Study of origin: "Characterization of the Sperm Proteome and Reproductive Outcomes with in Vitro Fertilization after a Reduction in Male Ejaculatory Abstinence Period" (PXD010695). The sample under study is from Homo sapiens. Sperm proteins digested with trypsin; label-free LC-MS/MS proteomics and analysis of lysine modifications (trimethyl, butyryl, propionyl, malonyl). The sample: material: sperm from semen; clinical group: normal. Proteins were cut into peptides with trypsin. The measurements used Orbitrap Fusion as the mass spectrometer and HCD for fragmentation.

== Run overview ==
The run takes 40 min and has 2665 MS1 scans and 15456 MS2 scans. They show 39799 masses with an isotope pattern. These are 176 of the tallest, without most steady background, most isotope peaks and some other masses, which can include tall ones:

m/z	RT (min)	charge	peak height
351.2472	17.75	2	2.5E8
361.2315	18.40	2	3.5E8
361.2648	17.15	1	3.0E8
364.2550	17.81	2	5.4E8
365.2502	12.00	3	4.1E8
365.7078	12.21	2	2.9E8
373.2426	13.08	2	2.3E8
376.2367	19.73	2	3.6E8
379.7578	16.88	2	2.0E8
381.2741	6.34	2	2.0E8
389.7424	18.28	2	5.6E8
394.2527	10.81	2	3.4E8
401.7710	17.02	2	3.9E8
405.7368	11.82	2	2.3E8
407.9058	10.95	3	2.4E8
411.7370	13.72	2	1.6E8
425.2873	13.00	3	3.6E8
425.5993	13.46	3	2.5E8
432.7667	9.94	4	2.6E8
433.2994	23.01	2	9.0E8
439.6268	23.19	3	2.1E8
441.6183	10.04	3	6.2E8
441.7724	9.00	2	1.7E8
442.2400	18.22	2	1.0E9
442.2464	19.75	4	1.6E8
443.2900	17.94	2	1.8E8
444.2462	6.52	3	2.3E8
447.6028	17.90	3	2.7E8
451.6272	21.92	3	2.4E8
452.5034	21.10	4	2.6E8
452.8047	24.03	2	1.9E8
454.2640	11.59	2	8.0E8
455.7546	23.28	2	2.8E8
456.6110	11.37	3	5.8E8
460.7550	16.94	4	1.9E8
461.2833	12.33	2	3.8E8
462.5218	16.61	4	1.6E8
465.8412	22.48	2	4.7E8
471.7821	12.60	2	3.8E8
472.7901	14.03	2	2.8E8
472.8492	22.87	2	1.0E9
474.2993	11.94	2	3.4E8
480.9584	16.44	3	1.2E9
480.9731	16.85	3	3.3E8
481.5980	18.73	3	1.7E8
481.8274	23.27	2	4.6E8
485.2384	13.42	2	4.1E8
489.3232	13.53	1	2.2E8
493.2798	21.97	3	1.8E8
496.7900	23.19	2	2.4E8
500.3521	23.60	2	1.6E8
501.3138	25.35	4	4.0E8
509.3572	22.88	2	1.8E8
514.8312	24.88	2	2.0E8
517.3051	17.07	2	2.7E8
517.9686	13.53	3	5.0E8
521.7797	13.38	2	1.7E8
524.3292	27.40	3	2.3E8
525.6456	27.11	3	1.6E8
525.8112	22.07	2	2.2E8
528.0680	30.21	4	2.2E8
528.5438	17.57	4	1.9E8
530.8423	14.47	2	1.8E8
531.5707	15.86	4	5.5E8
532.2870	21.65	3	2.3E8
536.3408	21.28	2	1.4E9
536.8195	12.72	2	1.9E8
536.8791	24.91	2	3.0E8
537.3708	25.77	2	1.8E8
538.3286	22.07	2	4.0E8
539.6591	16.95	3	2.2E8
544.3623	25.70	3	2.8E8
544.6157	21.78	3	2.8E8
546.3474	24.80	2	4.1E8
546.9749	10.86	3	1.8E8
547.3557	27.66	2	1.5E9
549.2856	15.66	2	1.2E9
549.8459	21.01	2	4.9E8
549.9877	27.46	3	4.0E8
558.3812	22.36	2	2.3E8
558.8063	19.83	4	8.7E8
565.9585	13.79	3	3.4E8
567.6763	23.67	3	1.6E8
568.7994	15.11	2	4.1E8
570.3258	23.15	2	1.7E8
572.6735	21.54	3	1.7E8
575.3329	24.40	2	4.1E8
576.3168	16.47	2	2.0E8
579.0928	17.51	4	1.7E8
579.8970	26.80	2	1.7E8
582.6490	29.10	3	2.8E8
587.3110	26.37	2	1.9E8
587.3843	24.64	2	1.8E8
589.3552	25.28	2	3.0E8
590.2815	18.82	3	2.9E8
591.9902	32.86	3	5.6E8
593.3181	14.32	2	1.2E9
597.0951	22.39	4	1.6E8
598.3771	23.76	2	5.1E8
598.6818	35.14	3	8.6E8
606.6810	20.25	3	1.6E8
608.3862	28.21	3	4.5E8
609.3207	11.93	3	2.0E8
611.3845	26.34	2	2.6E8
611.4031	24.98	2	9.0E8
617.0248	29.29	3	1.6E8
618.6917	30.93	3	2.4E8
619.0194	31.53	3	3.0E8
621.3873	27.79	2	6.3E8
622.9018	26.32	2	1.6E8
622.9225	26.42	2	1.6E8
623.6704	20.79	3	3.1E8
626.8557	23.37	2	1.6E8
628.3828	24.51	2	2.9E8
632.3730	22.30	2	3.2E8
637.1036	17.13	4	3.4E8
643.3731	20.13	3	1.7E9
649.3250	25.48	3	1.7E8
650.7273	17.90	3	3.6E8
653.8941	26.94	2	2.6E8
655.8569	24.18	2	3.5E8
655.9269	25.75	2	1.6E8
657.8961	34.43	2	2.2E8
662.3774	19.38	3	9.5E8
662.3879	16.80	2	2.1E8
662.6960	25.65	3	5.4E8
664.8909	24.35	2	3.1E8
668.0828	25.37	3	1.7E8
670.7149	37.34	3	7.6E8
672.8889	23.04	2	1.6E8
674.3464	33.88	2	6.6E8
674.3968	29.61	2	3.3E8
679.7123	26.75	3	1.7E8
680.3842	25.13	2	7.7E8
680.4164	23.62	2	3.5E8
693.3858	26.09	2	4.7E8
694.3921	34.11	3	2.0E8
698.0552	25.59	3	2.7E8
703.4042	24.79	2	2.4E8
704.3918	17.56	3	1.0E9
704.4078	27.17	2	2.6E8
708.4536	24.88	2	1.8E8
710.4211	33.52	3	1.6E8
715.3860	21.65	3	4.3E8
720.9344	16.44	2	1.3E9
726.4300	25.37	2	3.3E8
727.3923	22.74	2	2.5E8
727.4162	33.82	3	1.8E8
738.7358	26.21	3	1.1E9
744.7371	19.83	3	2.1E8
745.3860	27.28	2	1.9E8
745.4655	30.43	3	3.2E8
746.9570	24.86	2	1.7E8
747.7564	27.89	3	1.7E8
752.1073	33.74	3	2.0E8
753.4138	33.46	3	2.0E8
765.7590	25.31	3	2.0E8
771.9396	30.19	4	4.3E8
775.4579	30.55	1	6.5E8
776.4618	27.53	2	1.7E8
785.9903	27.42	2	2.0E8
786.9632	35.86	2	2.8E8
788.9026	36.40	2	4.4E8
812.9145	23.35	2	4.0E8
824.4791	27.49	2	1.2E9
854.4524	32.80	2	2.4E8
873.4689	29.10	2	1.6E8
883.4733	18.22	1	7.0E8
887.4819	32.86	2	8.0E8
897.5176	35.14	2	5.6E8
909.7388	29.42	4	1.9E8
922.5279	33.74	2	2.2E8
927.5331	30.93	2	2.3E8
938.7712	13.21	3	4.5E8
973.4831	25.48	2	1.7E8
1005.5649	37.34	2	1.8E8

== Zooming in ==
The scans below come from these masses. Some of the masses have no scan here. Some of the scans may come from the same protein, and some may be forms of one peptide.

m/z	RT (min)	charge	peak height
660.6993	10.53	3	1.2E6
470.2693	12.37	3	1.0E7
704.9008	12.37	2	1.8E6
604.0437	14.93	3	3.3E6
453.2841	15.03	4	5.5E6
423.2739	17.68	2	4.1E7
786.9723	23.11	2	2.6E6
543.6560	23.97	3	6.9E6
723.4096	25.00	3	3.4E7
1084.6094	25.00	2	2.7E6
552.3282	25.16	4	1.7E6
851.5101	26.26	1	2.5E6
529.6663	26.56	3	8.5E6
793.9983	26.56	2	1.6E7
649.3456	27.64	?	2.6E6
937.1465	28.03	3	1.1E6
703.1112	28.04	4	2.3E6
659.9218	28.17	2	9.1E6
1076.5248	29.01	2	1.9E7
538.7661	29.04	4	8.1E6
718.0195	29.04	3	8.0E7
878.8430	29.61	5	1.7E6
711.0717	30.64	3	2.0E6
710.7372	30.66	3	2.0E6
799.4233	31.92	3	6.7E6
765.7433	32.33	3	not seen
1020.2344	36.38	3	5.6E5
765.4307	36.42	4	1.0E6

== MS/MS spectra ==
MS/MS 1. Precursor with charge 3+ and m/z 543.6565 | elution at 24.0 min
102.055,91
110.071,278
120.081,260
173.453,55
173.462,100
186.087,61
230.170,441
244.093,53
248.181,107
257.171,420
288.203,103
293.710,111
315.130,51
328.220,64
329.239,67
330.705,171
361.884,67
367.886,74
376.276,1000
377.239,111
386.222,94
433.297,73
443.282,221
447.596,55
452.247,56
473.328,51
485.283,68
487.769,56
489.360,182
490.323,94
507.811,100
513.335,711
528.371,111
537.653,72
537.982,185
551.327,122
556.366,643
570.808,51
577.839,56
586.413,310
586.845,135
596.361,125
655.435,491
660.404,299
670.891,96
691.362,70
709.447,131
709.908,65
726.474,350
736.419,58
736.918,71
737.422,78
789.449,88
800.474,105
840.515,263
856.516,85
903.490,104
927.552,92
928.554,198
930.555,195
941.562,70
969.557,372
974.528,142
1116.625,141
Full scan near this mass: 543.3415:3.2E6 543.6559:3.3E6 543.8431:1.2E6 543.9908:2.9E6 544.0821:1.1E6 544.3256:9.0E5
Proposed sequence: (tmt)-VNLVANEFHK(tmt) [0.99]
Explained peaks:
- Imm-E, 102.055
- Imm-H, 110.071
- Imm-F, 120.081
- int. AN, 186.087
- intact tag, 230.170
- int. NE, 244.093
- y2^2+, 257.171
- int. ANE, 315.130
- b1, 329.239
- y3^2+, 330.705
- y1, 376.276
- y4-H2O^2+, 386.222
- b2, 443.282
- y5^2+, 452.247
- y6^2+, 487.769
- y2, 513.335
- a3, 528.371
- precursor-H2O^3+, 537.653
- precursor-NH3^3+, 537.982
- b3, 556.366
- b4, 655.435
- y3, 660.404
- b5-NH3, 709.447
- b5, 726.474
- y4, 789.449
- b6, 840.515
- y5, 903.490
- a7, 941.562
- b7, 969.557
- y6, 974.528
- b8, 1116.625

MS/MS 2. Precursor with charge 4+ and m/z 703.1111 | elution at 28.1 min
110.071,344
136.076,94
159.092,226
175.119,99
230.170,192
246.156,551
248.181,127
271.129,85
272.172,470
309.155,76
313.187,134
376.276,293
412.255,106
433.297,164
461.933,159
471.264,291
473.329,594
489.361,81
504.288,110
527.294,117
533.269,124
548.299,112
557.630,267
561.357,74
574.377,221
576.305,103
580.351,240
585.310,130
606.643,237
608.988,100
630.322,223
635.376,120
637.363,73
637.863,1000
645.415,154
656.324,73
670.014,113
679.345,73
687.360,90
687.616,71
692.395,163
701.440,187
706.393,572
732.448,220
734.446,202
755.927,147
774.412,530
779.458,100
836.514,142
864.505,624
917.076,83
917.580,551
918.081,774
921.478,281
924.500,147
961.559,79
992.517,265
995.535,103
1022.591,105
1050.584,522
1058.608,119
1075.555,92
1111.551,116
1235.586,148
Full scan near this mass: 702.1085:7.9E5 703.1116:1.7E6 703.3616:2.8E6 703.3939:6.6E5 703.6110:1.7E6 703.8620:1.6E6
Proposed sequence: (tmt)-K(tmt)IC(cam)ALDDHVC(cam)M(ox)AFAGLTADAR [0.99]
Explained peaks:
- Imm-H, 110.071
- y1, 175.119
- intact tag, 230.170
- y2, 246.156
- b8^3+, 471.264
- b9^3+, 504.288
- y5, 533.269
- b10^3+, 557.630
- b6^2+, 580.351
- b11^3+, 606.643
- b12^3+, 630.322
- b7^2+, 637.863
- b13^3+, 679.345
- b8^2+, 706.393
- b9^2+, 755.927
- y8, 774.412
- y9, 921.478
- y10, 992.517
- y11-CH4SO, 1075.555
- y12-CH4SO, 1235.586
Probable second peptide in the scan: (tmt)-VLTTGYWPTQSATPK(tmt), 3+, precursor 703.40. Ions: y1 376.276, y2 473.329, y3 574.377, y4 645.415, b5 701.440, y5 732.448, b6 864.505, y7 961.559, b7 1050.584, y8 1058.608

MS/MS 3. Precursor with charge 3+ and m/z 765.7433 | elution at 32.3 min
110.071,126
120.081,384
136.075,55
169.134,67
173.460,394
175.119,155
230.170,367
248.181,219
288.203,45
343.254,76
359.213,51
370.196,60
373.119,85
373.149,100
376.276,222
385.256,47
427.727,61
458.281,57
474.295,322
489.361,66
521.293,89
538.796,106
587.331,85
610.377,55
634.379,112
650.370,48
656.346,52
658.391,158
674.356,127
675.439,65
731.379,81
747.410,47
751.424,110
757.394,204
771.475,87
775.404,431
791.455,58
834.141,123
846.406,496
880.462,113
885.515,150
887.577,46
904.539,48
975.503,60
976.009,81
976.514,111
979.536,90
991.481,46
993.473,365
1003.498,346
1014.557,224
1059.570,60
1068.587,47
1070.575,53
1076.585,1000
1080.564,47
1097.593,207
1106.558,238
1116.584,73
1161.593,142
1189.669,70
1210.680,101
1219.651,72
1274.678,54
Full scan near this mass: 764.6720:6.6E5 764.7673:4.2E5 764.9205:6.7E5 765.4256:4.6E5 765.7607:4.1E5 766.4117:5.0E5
Proposed sequence: (tmt)-MIPC(cam)DFLIPVQ(deam)TQHPIR [0.98]
Explained peaks:
- Imm-H, 110.071
- Imm-F, 120.081
- y1, 175.119
- intact tag, 230.170
- y2, 288.203
- int. PC(cam)D, 373.119
- y3, 385.256
- b2, 474.295
- y9^2+, 538.796
- y5, 650.370
- b4, 731.379
- y6, 751.424
- b5, 846.406
- y7, 880.462
- y8, 979.536
- b6, 993.473
- y9, 1076.585
- b7, 1106.558
- y10, 1189.669
- b8, 1219.651

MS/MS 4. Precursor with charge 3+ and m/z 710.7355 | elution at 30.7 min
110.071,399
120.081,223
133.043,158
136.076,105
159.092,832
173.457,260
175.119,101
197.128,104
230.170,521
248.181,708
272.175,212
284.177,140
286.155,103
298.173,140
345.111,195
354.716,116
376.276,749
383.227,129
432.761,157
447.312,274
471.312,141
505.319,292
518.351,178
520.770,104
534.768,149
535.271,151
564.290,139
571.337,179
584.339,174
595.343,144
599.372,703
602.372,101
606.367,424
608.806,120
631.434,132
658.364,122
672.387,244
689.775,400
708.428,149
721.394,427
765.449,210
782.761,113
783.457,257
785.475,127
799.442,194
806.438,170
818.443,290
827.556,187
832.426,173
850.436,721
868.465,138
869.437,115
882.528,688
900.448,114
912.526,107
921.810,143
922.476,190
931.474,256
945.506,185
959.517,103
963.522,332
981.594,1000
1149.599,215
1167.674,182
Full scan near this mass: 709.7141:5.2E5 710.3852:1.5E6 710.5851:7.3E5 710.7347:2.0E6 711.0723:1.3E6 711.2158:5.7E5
Proposed sequence: (tmt)-QLQPSVVWIEDTEK(tmt) [0.99]
Explained peaks:
- Imm-W, 159.092
- intact tag, 230.170
- int. VW, 286.155
- y1, 376.276
- int. PSVV, 383.227
- b2, 471.312
- y2, 505.319
- b3, 599.372
- y3, 606.367
- y4, 721.394
- b5-H2O, 765.449
- b5, 783.457
- y5-H2O, 832.426
- y5, 850.436
- b6, 882.528
- y6-H2O, 945.506
- y6, 963.522
- b7, 981.594
- y7, 1149.599
- b8, 1167.674

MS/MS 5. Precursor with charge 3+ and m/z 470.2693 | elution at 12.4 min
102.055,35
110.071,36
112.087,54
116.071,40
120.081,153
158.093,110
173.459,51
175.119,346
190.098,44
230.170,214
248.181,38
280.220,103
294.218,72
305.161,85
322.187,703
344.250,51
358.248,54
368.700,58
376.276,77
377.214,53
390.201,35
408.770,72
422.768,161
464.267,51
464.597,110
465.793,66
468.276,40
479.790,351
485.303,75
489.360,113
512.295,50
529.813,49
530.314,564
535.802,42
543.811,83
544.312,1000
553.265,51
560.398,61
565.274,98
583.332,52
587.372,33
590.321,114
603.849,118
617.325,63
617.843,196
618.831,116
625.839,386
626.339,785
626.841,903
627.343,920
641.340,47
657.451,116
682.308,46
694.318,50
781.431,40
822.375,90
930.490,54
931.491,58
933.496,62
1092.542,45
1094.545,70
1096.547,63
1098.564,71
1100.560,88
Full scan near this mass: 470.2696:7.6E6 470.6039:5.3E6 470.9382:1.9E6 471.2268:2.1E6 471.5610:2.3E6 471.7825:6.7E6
Proposed sequence: (tmt)-K(tmt)QENEFR [0.99]
Explained peaks:
- Imm-E, 102.055
- Imm-R-NH3, 112.087
- Imm-F, 120.081
- y1-NH3, 158.093
- y1, 175.119
- intact tag, 230.170
- b1^2+, 294.218
- y2-NH3, 305.161
- y2, 322.187
- b2^2+, 358.248
- b3^2+, 422.768
- precursor-H2O^3+, 464.267
- precursor-NH3^3+, 464.597
- b4^2+, 479.790
- b5-NH3^2+, 535.802
- b5^2+, 544.312
- y4, 565.274
- b6^2+, 617.843
- y5, 694.318
- y6, 822.375

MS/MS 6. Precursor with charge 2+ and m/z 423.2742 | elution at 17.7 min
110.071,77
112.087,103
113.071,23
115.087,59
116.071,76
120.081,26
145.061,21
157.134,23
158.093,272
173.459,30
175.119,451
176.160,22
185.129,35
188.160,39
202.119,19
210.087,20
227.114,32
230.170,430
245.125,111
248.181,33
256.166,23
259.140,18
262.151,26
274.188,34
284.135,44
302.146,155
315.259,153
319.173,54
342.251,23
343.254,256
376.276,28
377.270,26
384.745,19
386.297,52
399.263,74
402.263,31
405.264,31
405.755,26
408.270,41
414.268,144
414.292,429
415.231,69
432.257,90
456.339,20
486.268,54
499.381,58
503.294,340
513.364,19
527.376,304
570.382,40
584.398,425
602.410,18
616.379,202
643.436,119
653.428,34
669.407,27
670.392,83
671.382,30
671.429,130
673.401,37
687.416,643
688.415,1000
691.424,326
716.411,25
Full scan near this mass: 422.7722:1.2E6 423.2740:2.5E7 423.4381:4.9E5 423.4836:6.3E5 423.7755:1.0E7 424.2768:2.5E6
Proposed sequence: unknown

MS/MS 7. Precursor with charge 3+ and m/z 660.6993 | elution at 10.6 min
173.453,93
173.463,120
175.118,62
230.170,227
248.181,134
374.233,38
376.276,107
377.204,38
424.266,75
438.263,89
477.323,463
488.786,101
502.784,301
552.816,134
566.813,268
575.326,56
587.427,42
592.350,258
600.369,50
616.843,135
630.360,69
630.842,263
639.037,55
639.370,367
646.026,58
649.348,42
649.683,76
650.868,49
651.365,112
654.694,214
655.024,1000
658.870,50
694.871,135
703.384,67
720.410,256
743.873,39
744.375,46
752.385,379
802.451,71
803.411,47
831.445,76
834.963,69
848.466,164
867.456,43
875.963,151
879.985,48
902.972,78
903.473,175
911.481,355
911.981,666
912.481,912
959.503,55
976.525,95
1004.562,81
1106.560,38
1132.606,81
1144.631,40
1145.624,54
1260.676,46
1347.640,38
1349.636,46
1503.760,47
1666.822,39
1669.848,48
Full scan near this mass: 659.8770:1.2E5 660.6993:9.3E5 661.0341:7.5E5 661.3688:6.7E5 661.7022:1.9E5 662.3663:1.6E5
Proposed sequence: (tmt)-K(tmt)C(cam)QEQQQDTK(tmt) [0.99]
Explained peaks:
- intact tag, 230.170
- b2^2+, 374.233
- y1, 376.276
- b3^2+, 438.263
- y2, 477.323
- b4^2+, 502.784
- b5^2+, 566.813
- y3-NH3, 575.326
- b1, 587.427
- y3, 592.350
- b6^2+, 630.842
- precursor-H2O^3+, 654.694
- precursor-NH3^3+, 655.024
- b7^2+, 694.871
- y4-NH3, 703.384
- y4, 720.410
- b8-NH3^2+, 743.873
- b8-NH3^2+ isotope, 744.375
- b8^2+, 752.385
- y5-NH3, 831.445
- y5, 848.466
- y6-NH3, 959.503
- y6, 976.525
- b4, 1004.562
- b6, 1260.676
- b8, 1503.760

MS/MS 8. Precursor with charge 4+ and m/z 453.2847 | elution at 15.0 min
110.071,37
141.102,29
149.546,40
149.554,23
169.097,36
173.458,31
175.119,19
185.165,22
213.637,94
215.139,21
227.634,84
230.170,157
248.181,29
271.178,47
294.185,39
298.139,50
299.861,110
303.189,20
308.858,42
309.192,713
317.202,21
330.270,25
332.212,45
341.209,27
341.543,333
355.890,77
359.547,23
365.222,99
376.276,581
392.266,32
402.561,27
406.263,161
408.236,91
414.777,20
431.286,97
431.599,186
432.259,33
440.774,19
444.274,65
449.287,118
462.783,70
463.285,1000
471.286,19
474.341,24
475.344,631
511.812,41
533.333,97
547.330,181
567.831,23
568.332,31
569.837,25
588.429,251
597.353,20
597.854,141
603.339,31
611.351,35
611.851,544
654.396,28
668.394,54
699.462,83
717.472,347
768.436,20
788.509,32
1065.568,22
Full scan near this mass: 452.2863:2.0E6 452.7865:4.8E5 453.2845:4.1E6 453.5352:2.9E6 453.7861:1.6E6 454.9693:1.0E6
Proposed sequence: (tmt)-SHK(tmt)NPAEIVK(tmt) [0.99]
Explained peaks:
- Imm-H, 110.071
- int. PA-CO, 141.102
- int. PA, 169.097
- b2^2+, 227.634
- intact tag, 230.170
- b3^3+, 271.178
- int. PAE, 298.139
- b4^3+, 309.192
- b1, 317.202
- b5^3+, 341.543
- b6^3+, 365.222
- y1, 376.276
- b3^2+, 406.263
- b7^3+, 408.236
- b4^2+, 463.285
- y2, 475.344
- b5^2+, 511.812
- b6^2+, 547.330
- y3, 588.429
- b7-NH3^2+, 603.339
- b7^2+, 611.851
- b8^2+, 668.394
- y4-H2O, 699.462
- y4, 717.472
- y5, 788.509

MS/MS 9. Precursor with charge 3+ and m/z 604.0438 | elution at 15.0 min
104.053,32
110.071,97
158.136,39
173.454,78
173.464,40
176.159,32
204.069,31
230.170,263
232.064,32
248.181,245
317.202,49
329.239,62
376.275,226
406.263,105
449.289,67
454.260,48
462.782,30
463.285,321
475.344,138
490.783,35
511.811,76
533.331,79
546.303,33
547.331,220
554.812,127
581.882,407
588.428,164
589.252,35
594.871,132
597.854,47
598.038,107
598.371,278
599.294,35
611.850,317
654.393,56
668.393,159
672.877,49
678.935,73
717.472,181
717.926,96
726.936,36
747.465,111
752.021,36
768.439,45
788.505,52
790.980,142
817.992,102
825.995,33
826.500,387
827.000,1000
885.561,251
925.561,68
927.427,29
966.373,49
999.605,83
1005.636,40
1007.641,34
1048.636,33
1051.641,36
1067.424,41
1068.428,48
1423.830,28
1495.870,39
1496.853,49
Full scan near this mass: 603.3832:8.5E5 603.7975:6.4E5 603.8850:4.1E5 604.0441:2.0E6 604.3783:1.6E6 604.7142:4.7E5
Same neutral mass as scan 8, in a different charge state and at about the same time. The peaks in common include scan 8's b6^2+, b7^2+, b8^2+, y1, y2, y3, y4 and y5.
Proposed sequence: (tmt)-SHK(tmt)NPAEIVK(tmt) [0.99]
Explained peaks:
- Imm-H, 110.071
- intact tag, 230.170
- b1, 317.202
- y1, 376.275
- b3^2+, 406.263
- b2, 454.260
- b4^2+, 463.285
- y2, 475.344
- b5^2+, 511.811
- b6^2+, 547.331
- y3, 588.428
- precursor-H2O^3+, 598.038
- precursor-NH3^3+, 598.371
- b7^2+, 611.850
- b8^2+, 668.393
- y8^2+, 678.935
- y4, 717.472
- b9^2+, 717.926
- y9^2+, 747.465
- y5, 788.505
- y6, 885.561
- b4, 925.561
- y7, 999.605

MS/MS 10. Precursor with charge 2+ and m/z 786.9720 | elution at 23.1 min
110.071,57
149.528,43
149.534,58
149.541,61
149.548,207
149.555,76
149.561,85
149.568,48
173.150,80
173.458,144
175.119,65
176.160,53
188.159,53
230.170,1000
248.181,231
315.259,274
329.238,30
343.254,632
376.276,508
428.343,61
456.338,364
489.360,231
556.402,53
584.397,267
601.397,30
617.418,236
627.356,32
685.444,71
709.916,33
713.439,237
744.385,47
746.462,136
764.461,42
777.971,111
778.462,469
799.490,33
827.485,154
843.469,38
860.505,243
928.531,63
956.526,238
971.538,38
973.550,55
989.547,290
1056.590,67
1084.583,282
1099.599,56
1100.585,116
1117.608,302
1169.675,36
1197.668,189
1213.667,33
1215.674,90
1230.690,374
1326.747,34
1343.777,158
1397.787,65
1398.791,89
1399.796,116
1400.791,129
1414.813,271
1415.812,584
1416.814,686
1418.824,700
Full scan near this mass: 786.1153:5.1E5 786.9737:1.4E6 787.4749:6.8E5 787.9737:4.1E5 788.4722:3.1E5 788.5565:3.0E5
Proposed sequence: (tmt)-LLQENEQLK(tmt) [0.99]
Explained peaks:
- intact tag, 230.170
- a1, 315.259
- b1, 343.254
- y1, 376.276
- a2, 428.343
- b2, 456.338
- y2, 489.360
- a3, 556.402
- b3, 584.397
- y3, 617.418
- a4, 685.444
- b4, 713.439
- y4, 746.462
- precursor-H2O^2+, 777.971
- precursor-NH3^2+, 778.462
- a5, 799.490
- b5, 827.485
- y5, 860.505
- a6, 928.531
- b6, 956.526
- y6-H2O, 971.538
- y6, 989.547
- a7, 1056.590
- b7, 1084.583
- y7-H2O, 1099.599
- y7-NH3, 1100.585
- y7, 1117.608
- a8, 1169.675
- b8, 1197.668
- y8-NH3, 1213.667
- y8, 1230.690

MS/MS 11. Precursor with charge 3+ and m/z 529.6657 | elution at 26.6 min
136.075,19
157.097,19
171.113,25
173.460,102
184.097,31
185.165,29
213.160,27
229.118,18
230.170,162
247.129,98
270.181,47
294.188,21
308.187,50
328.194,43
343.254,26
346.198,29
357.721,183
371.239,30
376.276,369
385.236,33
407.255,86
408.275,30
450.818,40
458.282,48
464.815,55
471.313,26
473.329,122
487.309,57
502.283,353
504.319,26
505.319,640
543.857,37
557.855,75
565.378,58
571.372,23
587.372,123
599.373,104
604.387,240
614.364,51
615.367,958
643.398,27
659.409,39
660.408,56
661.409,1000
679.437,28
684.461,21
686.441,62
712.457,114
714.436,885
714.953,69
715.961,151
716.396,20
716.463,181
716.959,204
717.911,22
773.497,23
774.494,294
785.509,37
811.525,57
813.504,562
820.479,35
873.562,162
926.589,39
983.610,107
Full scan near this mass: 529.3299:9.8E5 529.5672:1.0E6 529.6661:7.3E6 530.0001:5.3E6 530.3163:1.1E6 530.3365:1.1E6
Proposed sequence: (tmt)-GTNIVVLGVEK(tmt) [0.99]
Explained peaks:
- int. GV, 157.097
- int. LG, 171.113
- int. IV-CO, 185.165
- int. IV, 213.160
- int. VE, 229.118
- intact tag, 230.170
- int. VLG, 270.181
- y1, 376.276
- y2-H2O, 487.309
- b3, 502.283
- y2, 505.319
- a4, 587.372
- y3, 604.387
- b4, 615.367
- y4-H2O, 643.398
- y4, 661.409
- a5, 686.441
- b5, 714.436
- y5, 774.494
- a6, 785.509
- b6, 813.504
- y6, 873.562
- b7, 926.589
- b8, 983.610

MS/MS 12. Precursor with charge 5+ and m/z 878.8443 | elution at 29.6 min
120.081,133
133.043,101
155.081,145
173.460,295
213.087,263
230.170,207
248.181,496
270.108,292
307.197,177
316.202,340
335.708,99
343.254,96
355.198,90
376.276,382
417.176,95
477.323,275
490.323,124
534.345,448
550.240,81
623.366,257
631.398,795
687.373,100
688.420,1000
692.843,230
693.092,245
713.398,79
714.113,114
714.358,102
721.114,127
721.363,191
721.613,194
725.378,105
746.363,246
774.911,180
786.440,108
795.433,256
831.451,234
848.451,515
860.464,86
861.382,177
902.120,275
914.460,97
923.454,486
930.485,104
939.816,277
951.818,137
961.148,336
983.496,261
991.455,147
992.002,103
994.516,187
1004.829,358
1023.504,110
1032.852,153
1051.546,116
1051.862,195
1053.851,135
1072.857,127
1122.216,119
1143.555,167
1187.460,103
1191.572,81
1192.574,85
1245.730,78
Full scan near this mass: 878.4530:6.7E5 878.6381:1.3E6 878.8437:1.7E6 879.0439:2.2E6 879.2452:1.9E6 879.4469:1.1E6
Proposed sequence: no confident match

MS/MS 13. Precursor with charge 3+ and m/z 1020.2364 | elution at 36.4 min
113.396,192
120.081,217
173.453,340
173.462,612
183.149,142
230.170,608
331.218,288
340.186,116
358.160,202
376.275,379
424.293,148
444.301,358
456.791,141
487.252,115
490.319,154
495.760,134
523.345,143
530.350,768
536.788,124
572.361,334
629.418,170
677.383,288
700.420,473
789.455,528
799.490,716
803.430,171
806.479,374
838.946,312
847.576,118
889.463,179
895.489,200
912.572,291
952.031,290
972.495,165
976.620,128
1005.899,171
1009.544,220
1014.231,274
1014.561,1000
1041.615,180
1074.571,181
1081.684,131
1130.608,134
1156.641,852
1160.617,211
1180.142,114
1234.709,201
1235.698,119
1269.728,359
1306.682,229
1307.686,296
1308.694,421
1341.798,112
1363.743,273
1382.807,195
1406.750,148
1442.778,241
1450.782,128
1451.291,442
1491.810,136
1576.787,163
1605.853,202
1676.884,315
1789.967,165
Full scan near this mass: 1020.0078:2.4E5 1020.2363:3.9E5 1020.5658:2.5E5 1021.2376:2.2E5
Proposed sequence: (tmt)-TIQQVIEDIIANQEEEEK(tmt)NK(tmt) [0.99]
Explained peaks:
- intact tag, 230.170
- b1, 331.218
- int. IED, 358.160
- y1, 376.275
- y3^2+, 424.293
- b2, 444.301
- y2, 490.319
- b3, 572.361
- b4, 700.420
- b5, 799.490
- y9^2+, 803.430
- y10^2+, 838.946
- y3, 847.576
- y11^2+, 895.489
- b6, 912.572
- y12^2+, 952.031
- y4, 976.620
- y13^2+, 1009.544
- precursor-H2O^3+, 1014.231
- precursor-NH3^3+, 1014.561
- b7, 1041.615
- y15^2+, 1130.608
- b8, 1156.641
- y16^2+, 1180.142
- y6, 1234.709
- b9, 1269.728
- y7, 1363.743
- b10, 1382.807
- y8, 1491.810
- y9, 1605.853
- y10, 1676.884
- y11, 1789.967

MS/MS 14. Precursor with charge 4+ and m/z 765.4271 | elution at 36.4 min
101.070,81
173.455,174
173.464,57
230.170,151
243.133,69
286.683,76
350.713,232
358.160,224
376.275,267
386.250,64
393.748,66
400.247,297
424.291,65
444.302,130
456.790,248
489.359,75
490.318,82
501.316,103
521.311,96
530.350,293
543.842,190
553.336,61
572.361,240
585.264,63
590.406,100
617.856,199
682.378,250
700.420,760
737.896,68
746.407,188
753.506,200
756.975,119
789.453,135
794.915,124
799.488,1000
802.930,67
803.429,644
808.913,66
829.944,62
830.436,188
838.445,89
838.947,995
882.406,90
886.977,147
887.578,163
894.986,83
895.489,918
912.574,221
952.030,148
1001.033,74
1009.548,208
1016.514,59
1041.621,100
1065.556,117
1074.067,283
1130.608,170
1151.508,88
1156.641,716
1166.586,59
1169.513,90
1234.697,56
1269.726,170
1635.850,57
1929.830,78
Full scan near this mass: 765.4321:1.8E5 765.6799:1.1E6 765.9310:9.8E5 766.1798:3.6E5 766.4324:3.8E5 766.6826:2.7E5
The same neutral mass as scan 13, at another charge and at about the same time. The peaks in common include that scan's y3^2+, y6, y9^2+, y10^2+, y11^2+, y12^2+, y13^2+ and y15^2+.
Proposed sequence: (tmt)-TIQQVIEDIIANQEEEEK(tmt)NK(tmt) [0.99]
Explained peaks:
- Imm-Q, 101.070
- intact tag, 230.170
- int. IE, 243.133
- int. IED, 358.160
- y1, 376.275
- y3^2+, 424.291
- b2, 444.302
- y2, 490.318
- y5^2+, 553.336
- b3, 572.361
- y6^2+, 617.856
- y7^2+, 682.378
- b4, 700.420
- y8-NH3^2+, 737.896
- y8^2+, 746.407
- y9-NH3^2+, 794.915
- b5, 799.488
- y9^2+, 803.429
- y10-H2O^2+, 829.944
- y10-NH3^2+, 830.436
- y10^2+, 838.947
- y11-NH3^2+, 886.977
- y11^2+, 895.489
- b6, 912.574
- y12^2+, 952.030
- y13-NH3^2+, 1001.033
- y13^2+, 1009.548
- b7, 1041.621
- y14-NH3^2+, 1065.556
- y14^2+, 1074.067
- y15^2+, 1130.608
- b8, 1156.641
- y6, 1234.697
- b9, 1269.726

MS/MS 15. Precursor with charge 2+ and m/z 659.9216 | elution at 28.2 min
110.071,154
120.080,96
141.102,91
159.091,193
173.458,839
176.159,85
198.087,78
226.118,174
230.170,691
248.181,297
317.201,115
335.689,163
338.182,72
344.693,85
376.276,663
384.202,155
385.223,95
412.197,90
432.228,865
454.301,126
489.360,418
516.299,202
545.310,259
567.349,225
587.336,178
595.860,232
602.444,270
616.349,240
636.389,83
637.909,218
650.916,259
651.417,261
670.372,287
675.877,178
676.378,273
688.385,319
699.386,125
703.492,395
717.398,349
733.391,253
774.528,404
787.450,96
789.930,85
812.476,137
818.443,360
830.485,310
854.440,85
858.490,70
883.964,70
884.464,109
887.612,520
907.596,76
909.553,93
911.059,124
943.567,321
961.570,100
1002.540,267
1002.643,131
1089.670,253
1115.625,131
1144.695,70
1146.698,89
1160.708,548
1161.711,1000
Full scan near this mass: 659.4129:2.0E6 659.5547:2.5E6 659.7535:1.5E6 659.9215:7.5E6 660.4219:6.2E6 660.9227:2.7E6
Proposed sequence: (tmt)-SDIATLLK(tmt) [0.99]
Explained peaks:
- intact tag, 230.170
- b1, 317.201
- y1, 376.276
- b2, 432.228
- y2, 489.360
- b3, 545.310
- y3, 602.444
- b4, 616.349
- precursor-H2O^2+, 650.916
- precursor-H2O^2+ isotope, 651.417
- b5-H2O, 699.386
- y4, 703.492
- b5, 717.398
- y5, 774.528
- b6-H2O, 812.476
- b6, 830.485
- y6, 887.612
- b7, 943.567
- y7, 1002.643

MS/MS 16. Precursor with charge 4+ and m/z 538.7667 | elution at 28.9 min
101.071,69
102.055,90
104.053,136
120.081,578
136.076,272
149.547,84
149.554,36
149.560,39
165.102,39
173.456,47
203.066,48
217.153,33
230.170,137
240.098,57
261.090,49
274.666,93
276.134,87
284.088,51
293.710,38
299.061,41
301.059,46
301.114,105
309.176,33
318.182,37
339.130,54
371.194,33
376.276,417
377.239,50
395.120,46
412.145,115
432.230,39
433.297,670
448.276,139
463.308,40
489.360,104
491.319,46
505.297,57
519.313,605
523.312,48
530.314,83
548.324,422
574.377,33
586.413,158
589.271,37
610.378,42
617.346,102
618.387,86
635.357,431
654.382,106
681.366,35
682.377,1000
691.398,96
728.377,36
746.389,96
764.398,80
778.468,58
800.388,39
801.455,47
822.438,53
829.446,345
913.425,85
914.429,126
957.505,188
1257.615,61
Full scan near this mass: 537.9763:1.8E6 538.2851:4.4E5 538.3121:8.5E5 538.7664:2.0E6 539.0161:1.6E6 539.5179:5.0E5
Proposed sequence: (tmt)-FAAYFQQGDMESN(deam)GK(tmt) [0.99]
Explained peaks:
- Imm-Q, 101.071
- Imm-E, 102.055
- Imm-M, 104.053
- Imm-F, 120.081
- Imm-Y, 136.076
- int. SN(deam), 203.066
- y2^2+, 217.153
- intact tag, 230.170
- int. ME, 261.090
- y3^2+, 274.666
- int. FQ, 276.134
- int. QGD, 301.114
- y4-H2O^2+, 309.176
- y4^2+, 318.182
- y1, 376.276
- b1, 377.239
- y2, 433.297
- b2, 448.276
- a3, 491.319
- b3, 519.313
- y3-H2O, 530.314
- y3, 548.324
- y9-H2O^2+, 589.271
- y4-H2O, 617.346
- y4, 635.357
- a4, 654.382
- b4, 682.377
- y5-H2O, 746.389
- y5, 764.398
- a5, 801.455
- b5, 829.446
- b6, 957.505
- b9, 1257.615

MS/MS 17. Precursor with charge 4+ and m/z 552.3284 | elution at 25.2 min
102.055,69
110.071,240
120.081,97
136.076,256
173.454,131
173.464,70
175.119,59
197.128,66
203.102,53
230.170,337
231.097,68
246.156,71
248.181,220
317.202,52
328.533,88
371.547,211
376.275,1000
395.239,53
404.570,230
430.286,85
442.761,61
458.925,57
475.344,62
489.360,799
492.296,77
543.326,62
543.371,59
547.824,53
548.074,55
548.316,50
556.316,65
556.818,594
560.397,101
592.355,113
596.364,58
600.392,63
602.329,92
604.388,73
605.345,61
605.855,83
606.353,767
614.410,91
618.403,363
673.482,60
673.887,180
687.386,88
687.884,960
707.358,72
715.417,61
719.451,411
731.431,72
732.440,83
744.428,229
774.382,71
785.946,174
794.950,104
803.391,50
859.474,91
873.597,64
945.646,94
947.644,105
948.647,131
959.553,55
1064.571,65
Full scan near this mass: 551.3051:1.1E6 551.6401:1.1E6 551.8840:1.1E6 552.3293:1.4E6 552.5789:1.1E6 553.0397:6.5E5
Proposed sequence: (tmt)-HC(cam)K(tmt)VEVYLTELK(tmt) [0.99]
Explained peaks:
- Imm-E, 102.055
- Imm-H, 110.071
- Imm-Y, 136.076
- int. TE-CO, 203.102
- intact tag, 230.170
- int. TE, 231.097
- b4^3+, 328.533
- b5^3+, 371.547
- y1, 376.275
- b6^3+, 404.570
- b3^2+, 442.761
- b7^3+, 458.925
- y2, 489.360
- b4^2+, 492.296
- precursor-H2O^4+, 547.824
- precursor-NH3^4+, 548.074
- b5^2+, 556.818
- y3-H2O, 600.392
- b6^2+, 606.353
- y3, 618.403
- b7^2+, 687.884
- y4, 719.451
- b8^2+, 744.428
- b9-H2O^2+, 785.946
- b9^2+, 794.950
- b10^2+, 859.474

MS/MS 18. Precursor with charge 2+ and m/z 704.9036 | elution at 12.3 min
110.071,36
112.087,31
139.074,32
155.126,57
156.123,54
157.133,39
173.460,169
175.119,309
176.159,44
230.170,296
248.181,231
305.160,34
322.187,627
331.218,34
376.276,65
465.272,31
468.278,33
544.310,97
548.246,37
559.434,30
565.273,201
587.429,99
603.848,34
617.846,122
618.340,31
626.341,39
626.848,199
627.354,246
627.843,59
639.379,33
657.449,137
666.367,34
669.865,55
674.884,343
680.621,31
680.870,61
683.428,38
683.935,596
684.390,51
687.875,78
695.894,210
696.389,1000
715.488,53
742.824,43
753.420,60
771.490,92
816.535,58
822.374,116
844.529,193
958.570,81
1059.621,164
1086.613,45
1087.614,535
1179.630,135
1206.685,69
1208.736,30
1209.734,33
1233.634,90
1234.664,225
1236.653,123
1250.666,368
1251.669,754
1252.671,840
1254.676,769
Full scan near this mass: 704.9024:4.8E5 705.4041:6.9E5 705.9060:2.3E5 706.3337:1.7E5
The same neutral mass as scan 5, in a different charge state and at about the same time. Shared peaks include scan 5's b5^2+, b6^2+, y1, y2, y4 and y6.
Proposed sequence: (tmt)-K(tmt)QENEFR [0.99]
Explained peaks:
- Imm-R-NH3, 112.087
- y1, 175.119
- intact tag, 230.170
- y2-NH3, 305.160
- y2, 322.187
- b5^2+, 544.310
- y4-NH3, 548.246
- a1, 559.434
- y4, 565.273
- b1, 587.429
- b6^2+, 617.846
- precursor-H2O^2+, 695.894
- precursor-NH3^2+, 696.389
- b2, 715.488
- a3, 816.535
- y6, 822.374
- b3, 844.529
- b4, 958.570
- a5, 1059.621
- b5, 1087.614

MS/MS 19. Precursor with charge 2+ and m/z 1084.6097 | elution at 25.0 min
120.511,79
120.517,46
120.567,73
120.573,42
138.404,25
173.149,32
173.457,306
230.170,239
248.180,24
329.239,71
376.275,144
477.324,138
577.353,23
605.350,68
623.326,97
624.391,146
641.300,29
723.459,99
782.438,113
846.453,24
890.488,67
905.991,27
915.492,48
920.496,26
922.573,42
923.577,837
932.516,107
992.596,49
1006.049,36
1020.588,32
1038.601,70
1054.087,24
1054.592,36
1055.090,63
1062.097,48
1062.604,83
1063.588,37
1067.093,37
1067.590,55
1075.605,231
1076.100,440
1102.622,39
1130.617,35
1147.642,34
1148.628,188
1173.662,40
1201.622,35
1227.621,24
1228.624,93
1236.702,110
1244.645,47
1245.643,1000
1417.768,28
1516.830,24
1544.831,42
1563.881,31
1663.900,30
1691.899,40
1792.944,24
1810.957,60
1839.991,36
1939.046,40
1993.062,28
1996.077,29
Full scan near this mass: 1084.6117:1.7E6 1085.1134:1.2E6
Proposed sequence: (tmt)-VFEGNRPTN(deam)SIVFTK(tmt) [0.99]
Explained peaks:
- intact tag, 230.170
- b1, 329.239
- y1, 376.275
- y2, 477.324
- a3, 577.353
- b3, 605.350
- b9^2+, 623.326
- y3, 624.391
- y4, 723.459
- y12^2+, 782.438
- b13^2+, 846.453
- b6-NH3, 915.492
- y14^2+, 920.496
- y6, 923.577
- b6, 932.516
- y7-H2O, 1020.588
- y7, 1038.601
- precursor-H2O^2+, 1075.605
- precursor-NH3^2+, 1076.100
- a8, 1102.622
- b8, 1130.617
- b9-H2O, 1227.621
- b9-NH3, 1228.624
- y9, 1236.702
- b9, 1245.643
- a12, 1516.830
- b12, 1544.831
- y12, 1563.881
- a13, 1663.900
- b13, 1691.899
- b14, 1792.944
- y14, 1839.991

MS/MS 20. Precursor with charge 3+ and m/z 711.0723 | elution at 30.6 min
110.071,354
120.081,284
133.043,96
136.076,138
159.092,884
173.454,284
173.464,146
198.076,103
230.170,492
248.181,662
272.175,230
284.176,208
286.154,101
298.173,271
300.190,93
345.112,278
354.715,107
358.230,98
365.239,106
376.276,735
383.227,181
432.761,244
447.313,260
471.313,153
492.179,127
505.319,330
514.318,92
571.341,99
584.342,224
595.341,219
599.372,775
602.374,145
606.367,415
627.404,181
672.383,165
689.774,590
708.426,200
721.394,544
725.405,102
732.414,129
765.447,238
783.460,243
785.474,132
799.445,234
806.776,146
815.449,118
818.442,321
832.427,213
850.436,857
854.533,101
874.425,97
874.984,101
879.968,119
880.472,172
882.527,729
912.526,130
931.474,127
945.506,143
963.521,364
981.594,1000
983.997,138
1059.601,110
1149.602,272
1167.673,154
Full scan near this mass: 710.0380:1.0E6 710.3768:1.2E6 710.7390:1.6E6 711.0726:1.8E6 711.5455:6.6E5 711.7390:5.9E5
Proposed sequence: (tmt)-QLQPSVVWIEDTEK(tmt) selected as M+1 [0.90]
Explained peaks:
- Imm-W, 159.092
- intact tag, 230.170
- int. VW, 286.154
- b1, 358.230
- y1, 376.276
- int. PSVV, 383.227
- b2, 471.313
- y2, 505.319
- b3, 599.372
- y3, 606.367
- y4, 721.394
- b5-H2O, 765.447
- b5, 783.460
- y5-H2O, 832.427
- y5, 850.436
- a6, 854.533
- b6, 882.527
- y6-H2O, 945.506
- y6, 963.521
- b7, 981.594
- y7, 1149.602
- b8, 1167.673

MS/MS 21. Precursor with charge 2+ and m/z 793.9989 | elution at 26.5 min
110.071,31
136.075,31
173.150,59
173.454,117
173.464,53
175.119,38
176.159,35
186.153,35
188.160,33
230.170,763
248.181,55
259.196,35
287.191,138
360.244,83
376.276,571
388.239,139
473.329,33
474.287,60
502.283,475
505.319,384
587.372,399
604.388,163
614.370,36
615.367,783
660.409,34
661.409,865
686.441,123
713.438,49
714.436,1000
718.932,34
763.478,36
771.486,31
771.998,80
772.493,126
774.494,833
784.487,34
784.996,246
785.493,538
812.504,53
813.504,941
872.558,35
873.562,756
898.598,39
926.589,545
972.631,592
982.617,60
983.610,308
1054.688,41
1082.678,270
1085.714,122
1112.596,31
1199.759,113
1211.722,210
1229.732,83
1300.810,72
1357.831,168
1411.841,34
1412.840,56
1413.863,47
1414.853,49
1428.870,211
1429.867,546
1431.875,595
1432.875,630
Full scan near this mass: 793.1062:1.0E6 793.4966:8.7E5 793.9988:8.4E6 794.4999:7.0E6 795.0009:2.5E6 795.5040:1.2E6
The same neutral mass as scan 11, in a different charge state and at about the same time. Shared peaks include scan 11's b7, b8, y1, y2, y3, y4, y5 and y6.
Proposed sequence: (tmt)-GTNIVVLGVEK(tmt) [0.99]
Explained peaks:
- intact tag, 230.170
- a1, 259.196
- b1, 287.191
- a2, 360.244
- y1, 376.276
- b2, 388.239
- a3, 474.287
- b3, 502.283
- y2, 505.319
- a4, 587.372
- y3, 604.388
- b4, 615.367
- y4, 661.409
- a5, 686.441
- b5, 714.436
- y5, 774.494
- precursor-H2O^2+, 784.996
- precursor-NH3^2+, 785.493
- b6, 813.504
- y6, 873.562
- a7, 898.598
- b7, 926.589
- y7, 972.631
- b8, 983.610
- a9, 1054.688
- b9, 1082.678
- y8, 1085.714
- y9, 1199.759
- b10, 1211.722
- y10, 1300.810

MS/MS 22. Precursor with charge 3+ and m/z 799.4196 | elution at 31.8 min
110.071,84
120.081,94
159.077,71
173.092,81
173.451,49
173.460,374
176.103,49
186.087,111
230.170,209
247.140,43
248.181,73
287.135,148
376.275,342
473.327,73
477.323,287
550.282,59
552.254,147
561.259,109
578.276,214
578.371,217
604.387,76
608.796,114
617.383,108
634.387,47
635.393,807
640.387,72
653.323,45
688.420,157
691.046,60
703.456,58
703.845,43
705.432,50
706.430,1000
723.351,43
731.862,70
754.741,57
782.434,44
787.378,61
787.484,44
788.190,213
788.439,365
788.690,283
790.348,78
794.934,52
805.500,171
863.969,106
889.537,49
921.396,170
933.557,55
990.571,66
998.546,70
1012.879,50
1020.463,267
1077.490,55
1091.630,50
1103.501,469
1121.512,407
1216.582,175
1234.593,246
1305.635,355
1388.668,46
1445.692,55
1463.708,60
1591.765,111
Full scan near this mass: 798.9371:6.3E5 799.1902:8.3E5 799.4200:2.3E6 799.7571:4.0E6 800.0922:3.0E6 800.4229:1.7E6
Proposed sequence: unidentified

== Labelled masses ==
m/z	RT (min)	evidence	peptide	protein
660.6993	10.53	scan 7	(tmt)-K(tmt)C(cam)QEQQQDTK(tmt)	CFAP157
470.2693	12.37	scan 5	(tmt)-K(tmt)QENEFR	CFAP157
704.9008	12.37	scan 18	(tmt)-K(tmt)QENEFR	CFAP157
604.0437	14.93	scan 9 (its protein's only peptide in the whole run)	(tmt)-SHK(tmt)NPAEIVK(tmt)	CAB39L (rests on one peptide)
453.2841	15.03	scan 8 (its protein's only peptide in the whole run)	(tmt)-SHK(tmt)NPAEIVK(tmt)	CAB39L (rests on one peptide)
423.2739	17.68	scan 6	not assigned	-
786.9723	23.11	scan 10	(tmt)-LLQENEQLK(tmt)	CFAP157
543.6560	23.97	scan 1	(tmt)-VNLVANEFHK(tmt)	CFAP157
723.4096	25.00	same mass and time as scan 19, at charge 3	(tmt)-VFEGNRPTN(deam)SIVFTK(tmt)	GPI
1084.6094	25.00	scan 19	(tmt)-VFEGNRPTN(deam)SIVFTK(tmt)	GPI
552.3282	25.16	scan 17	(tmt)-HC(cam)K(tmt)VEVYLTELK(tmt)	USP15
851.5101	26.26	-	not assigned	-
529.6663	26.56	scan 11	(tmt)-GTNIVVLGVEK(tmt)	PSMA8
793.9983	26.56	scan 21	(tmt)-GTNIVVLGVEK(tmt)	PSMA8
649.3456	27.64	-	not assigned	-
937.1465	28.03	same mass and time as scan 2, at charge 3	(tmt)-K(tmt)IC(cam)ALDDHVC(cam)M(ox)AFAGLTADAR	a variant or close relative of PSMA8
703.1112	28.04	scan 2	(tmt)-K(tmt)IC(cam)ALDDHVC(cam)M(ox)AFAGLTADAR	a variant or close relative of PSMA8
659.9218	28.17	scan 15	(tmt)-SDIATLLK(tmt)	USP15
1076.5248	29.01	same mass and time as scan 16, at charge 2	(tmt)-FAAYFQQGDMESN(deam)GK(tmt)	GPI
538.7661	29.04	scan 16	(tmt)-FAAYFQQGDMESN(deam)GK(tmt)	GPI
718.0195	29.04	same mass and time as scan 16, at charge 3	(tmt)-FAAYFQQGDMESN(deam)GK(tmt)	GPI
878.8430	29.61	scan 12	not assigned	-
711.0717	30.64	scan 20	(tmt)-QLQPSVVWIEDTEK(tmt) selected as M+1	IQCA1
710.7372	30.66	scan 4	(tmt)-QLQPSVVWIEDTEK(tmt)	IQCA1
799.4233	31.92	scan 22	not assigned	-
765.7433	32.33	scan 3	(tmt)-MIPC(cam)DFLIPVQ(deam)TQHPIR	GPI
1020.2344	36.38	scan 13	(tmt)-TIQQVIEDIIANQEEEEK(tmt)NK(tmt)	IQCA1
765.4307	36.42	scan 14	(tmt)-TIQQVIEDIIANQEEEEK(tmt)NK(tmt)	IQCA1

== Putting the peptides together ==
- Scans 1, 5, 7, 10 and 18: 4 peptides of Cilia- and flagella-associated protein 157 (CFAP157, Q5JU67). These scans cover residues 174-180, 205-214, 248-256 and 293-302 of its 520 residues.
- Scans 2, 11 and 21: 2 peptides of Proteasome subunit alpha-type 8 (PSMA8, Q8TAA3) or of its close relatives.
- Scans 3, 16 and 19: 3 peptides of Glucose-6-phosphate isomerase (GPI, P06744). These scans cover residues 348-362, 401-417 and 467-481 of its 558 residues.
- Scans 4, 13, 14 and 20: 2 peptides of Dynein regulatory complex protein 11 (IQCA1, Q86XH1). These scans cover residues 334-353 and 627-640 of its 822 residues.
- Scans 15 and 17: 2 peptides of Ubiquitin carboxyl-terminal hydrolase 15 (USP15, Q9Y4E8). These scans cover residues 14-21 and 126-137 of its 981 residues.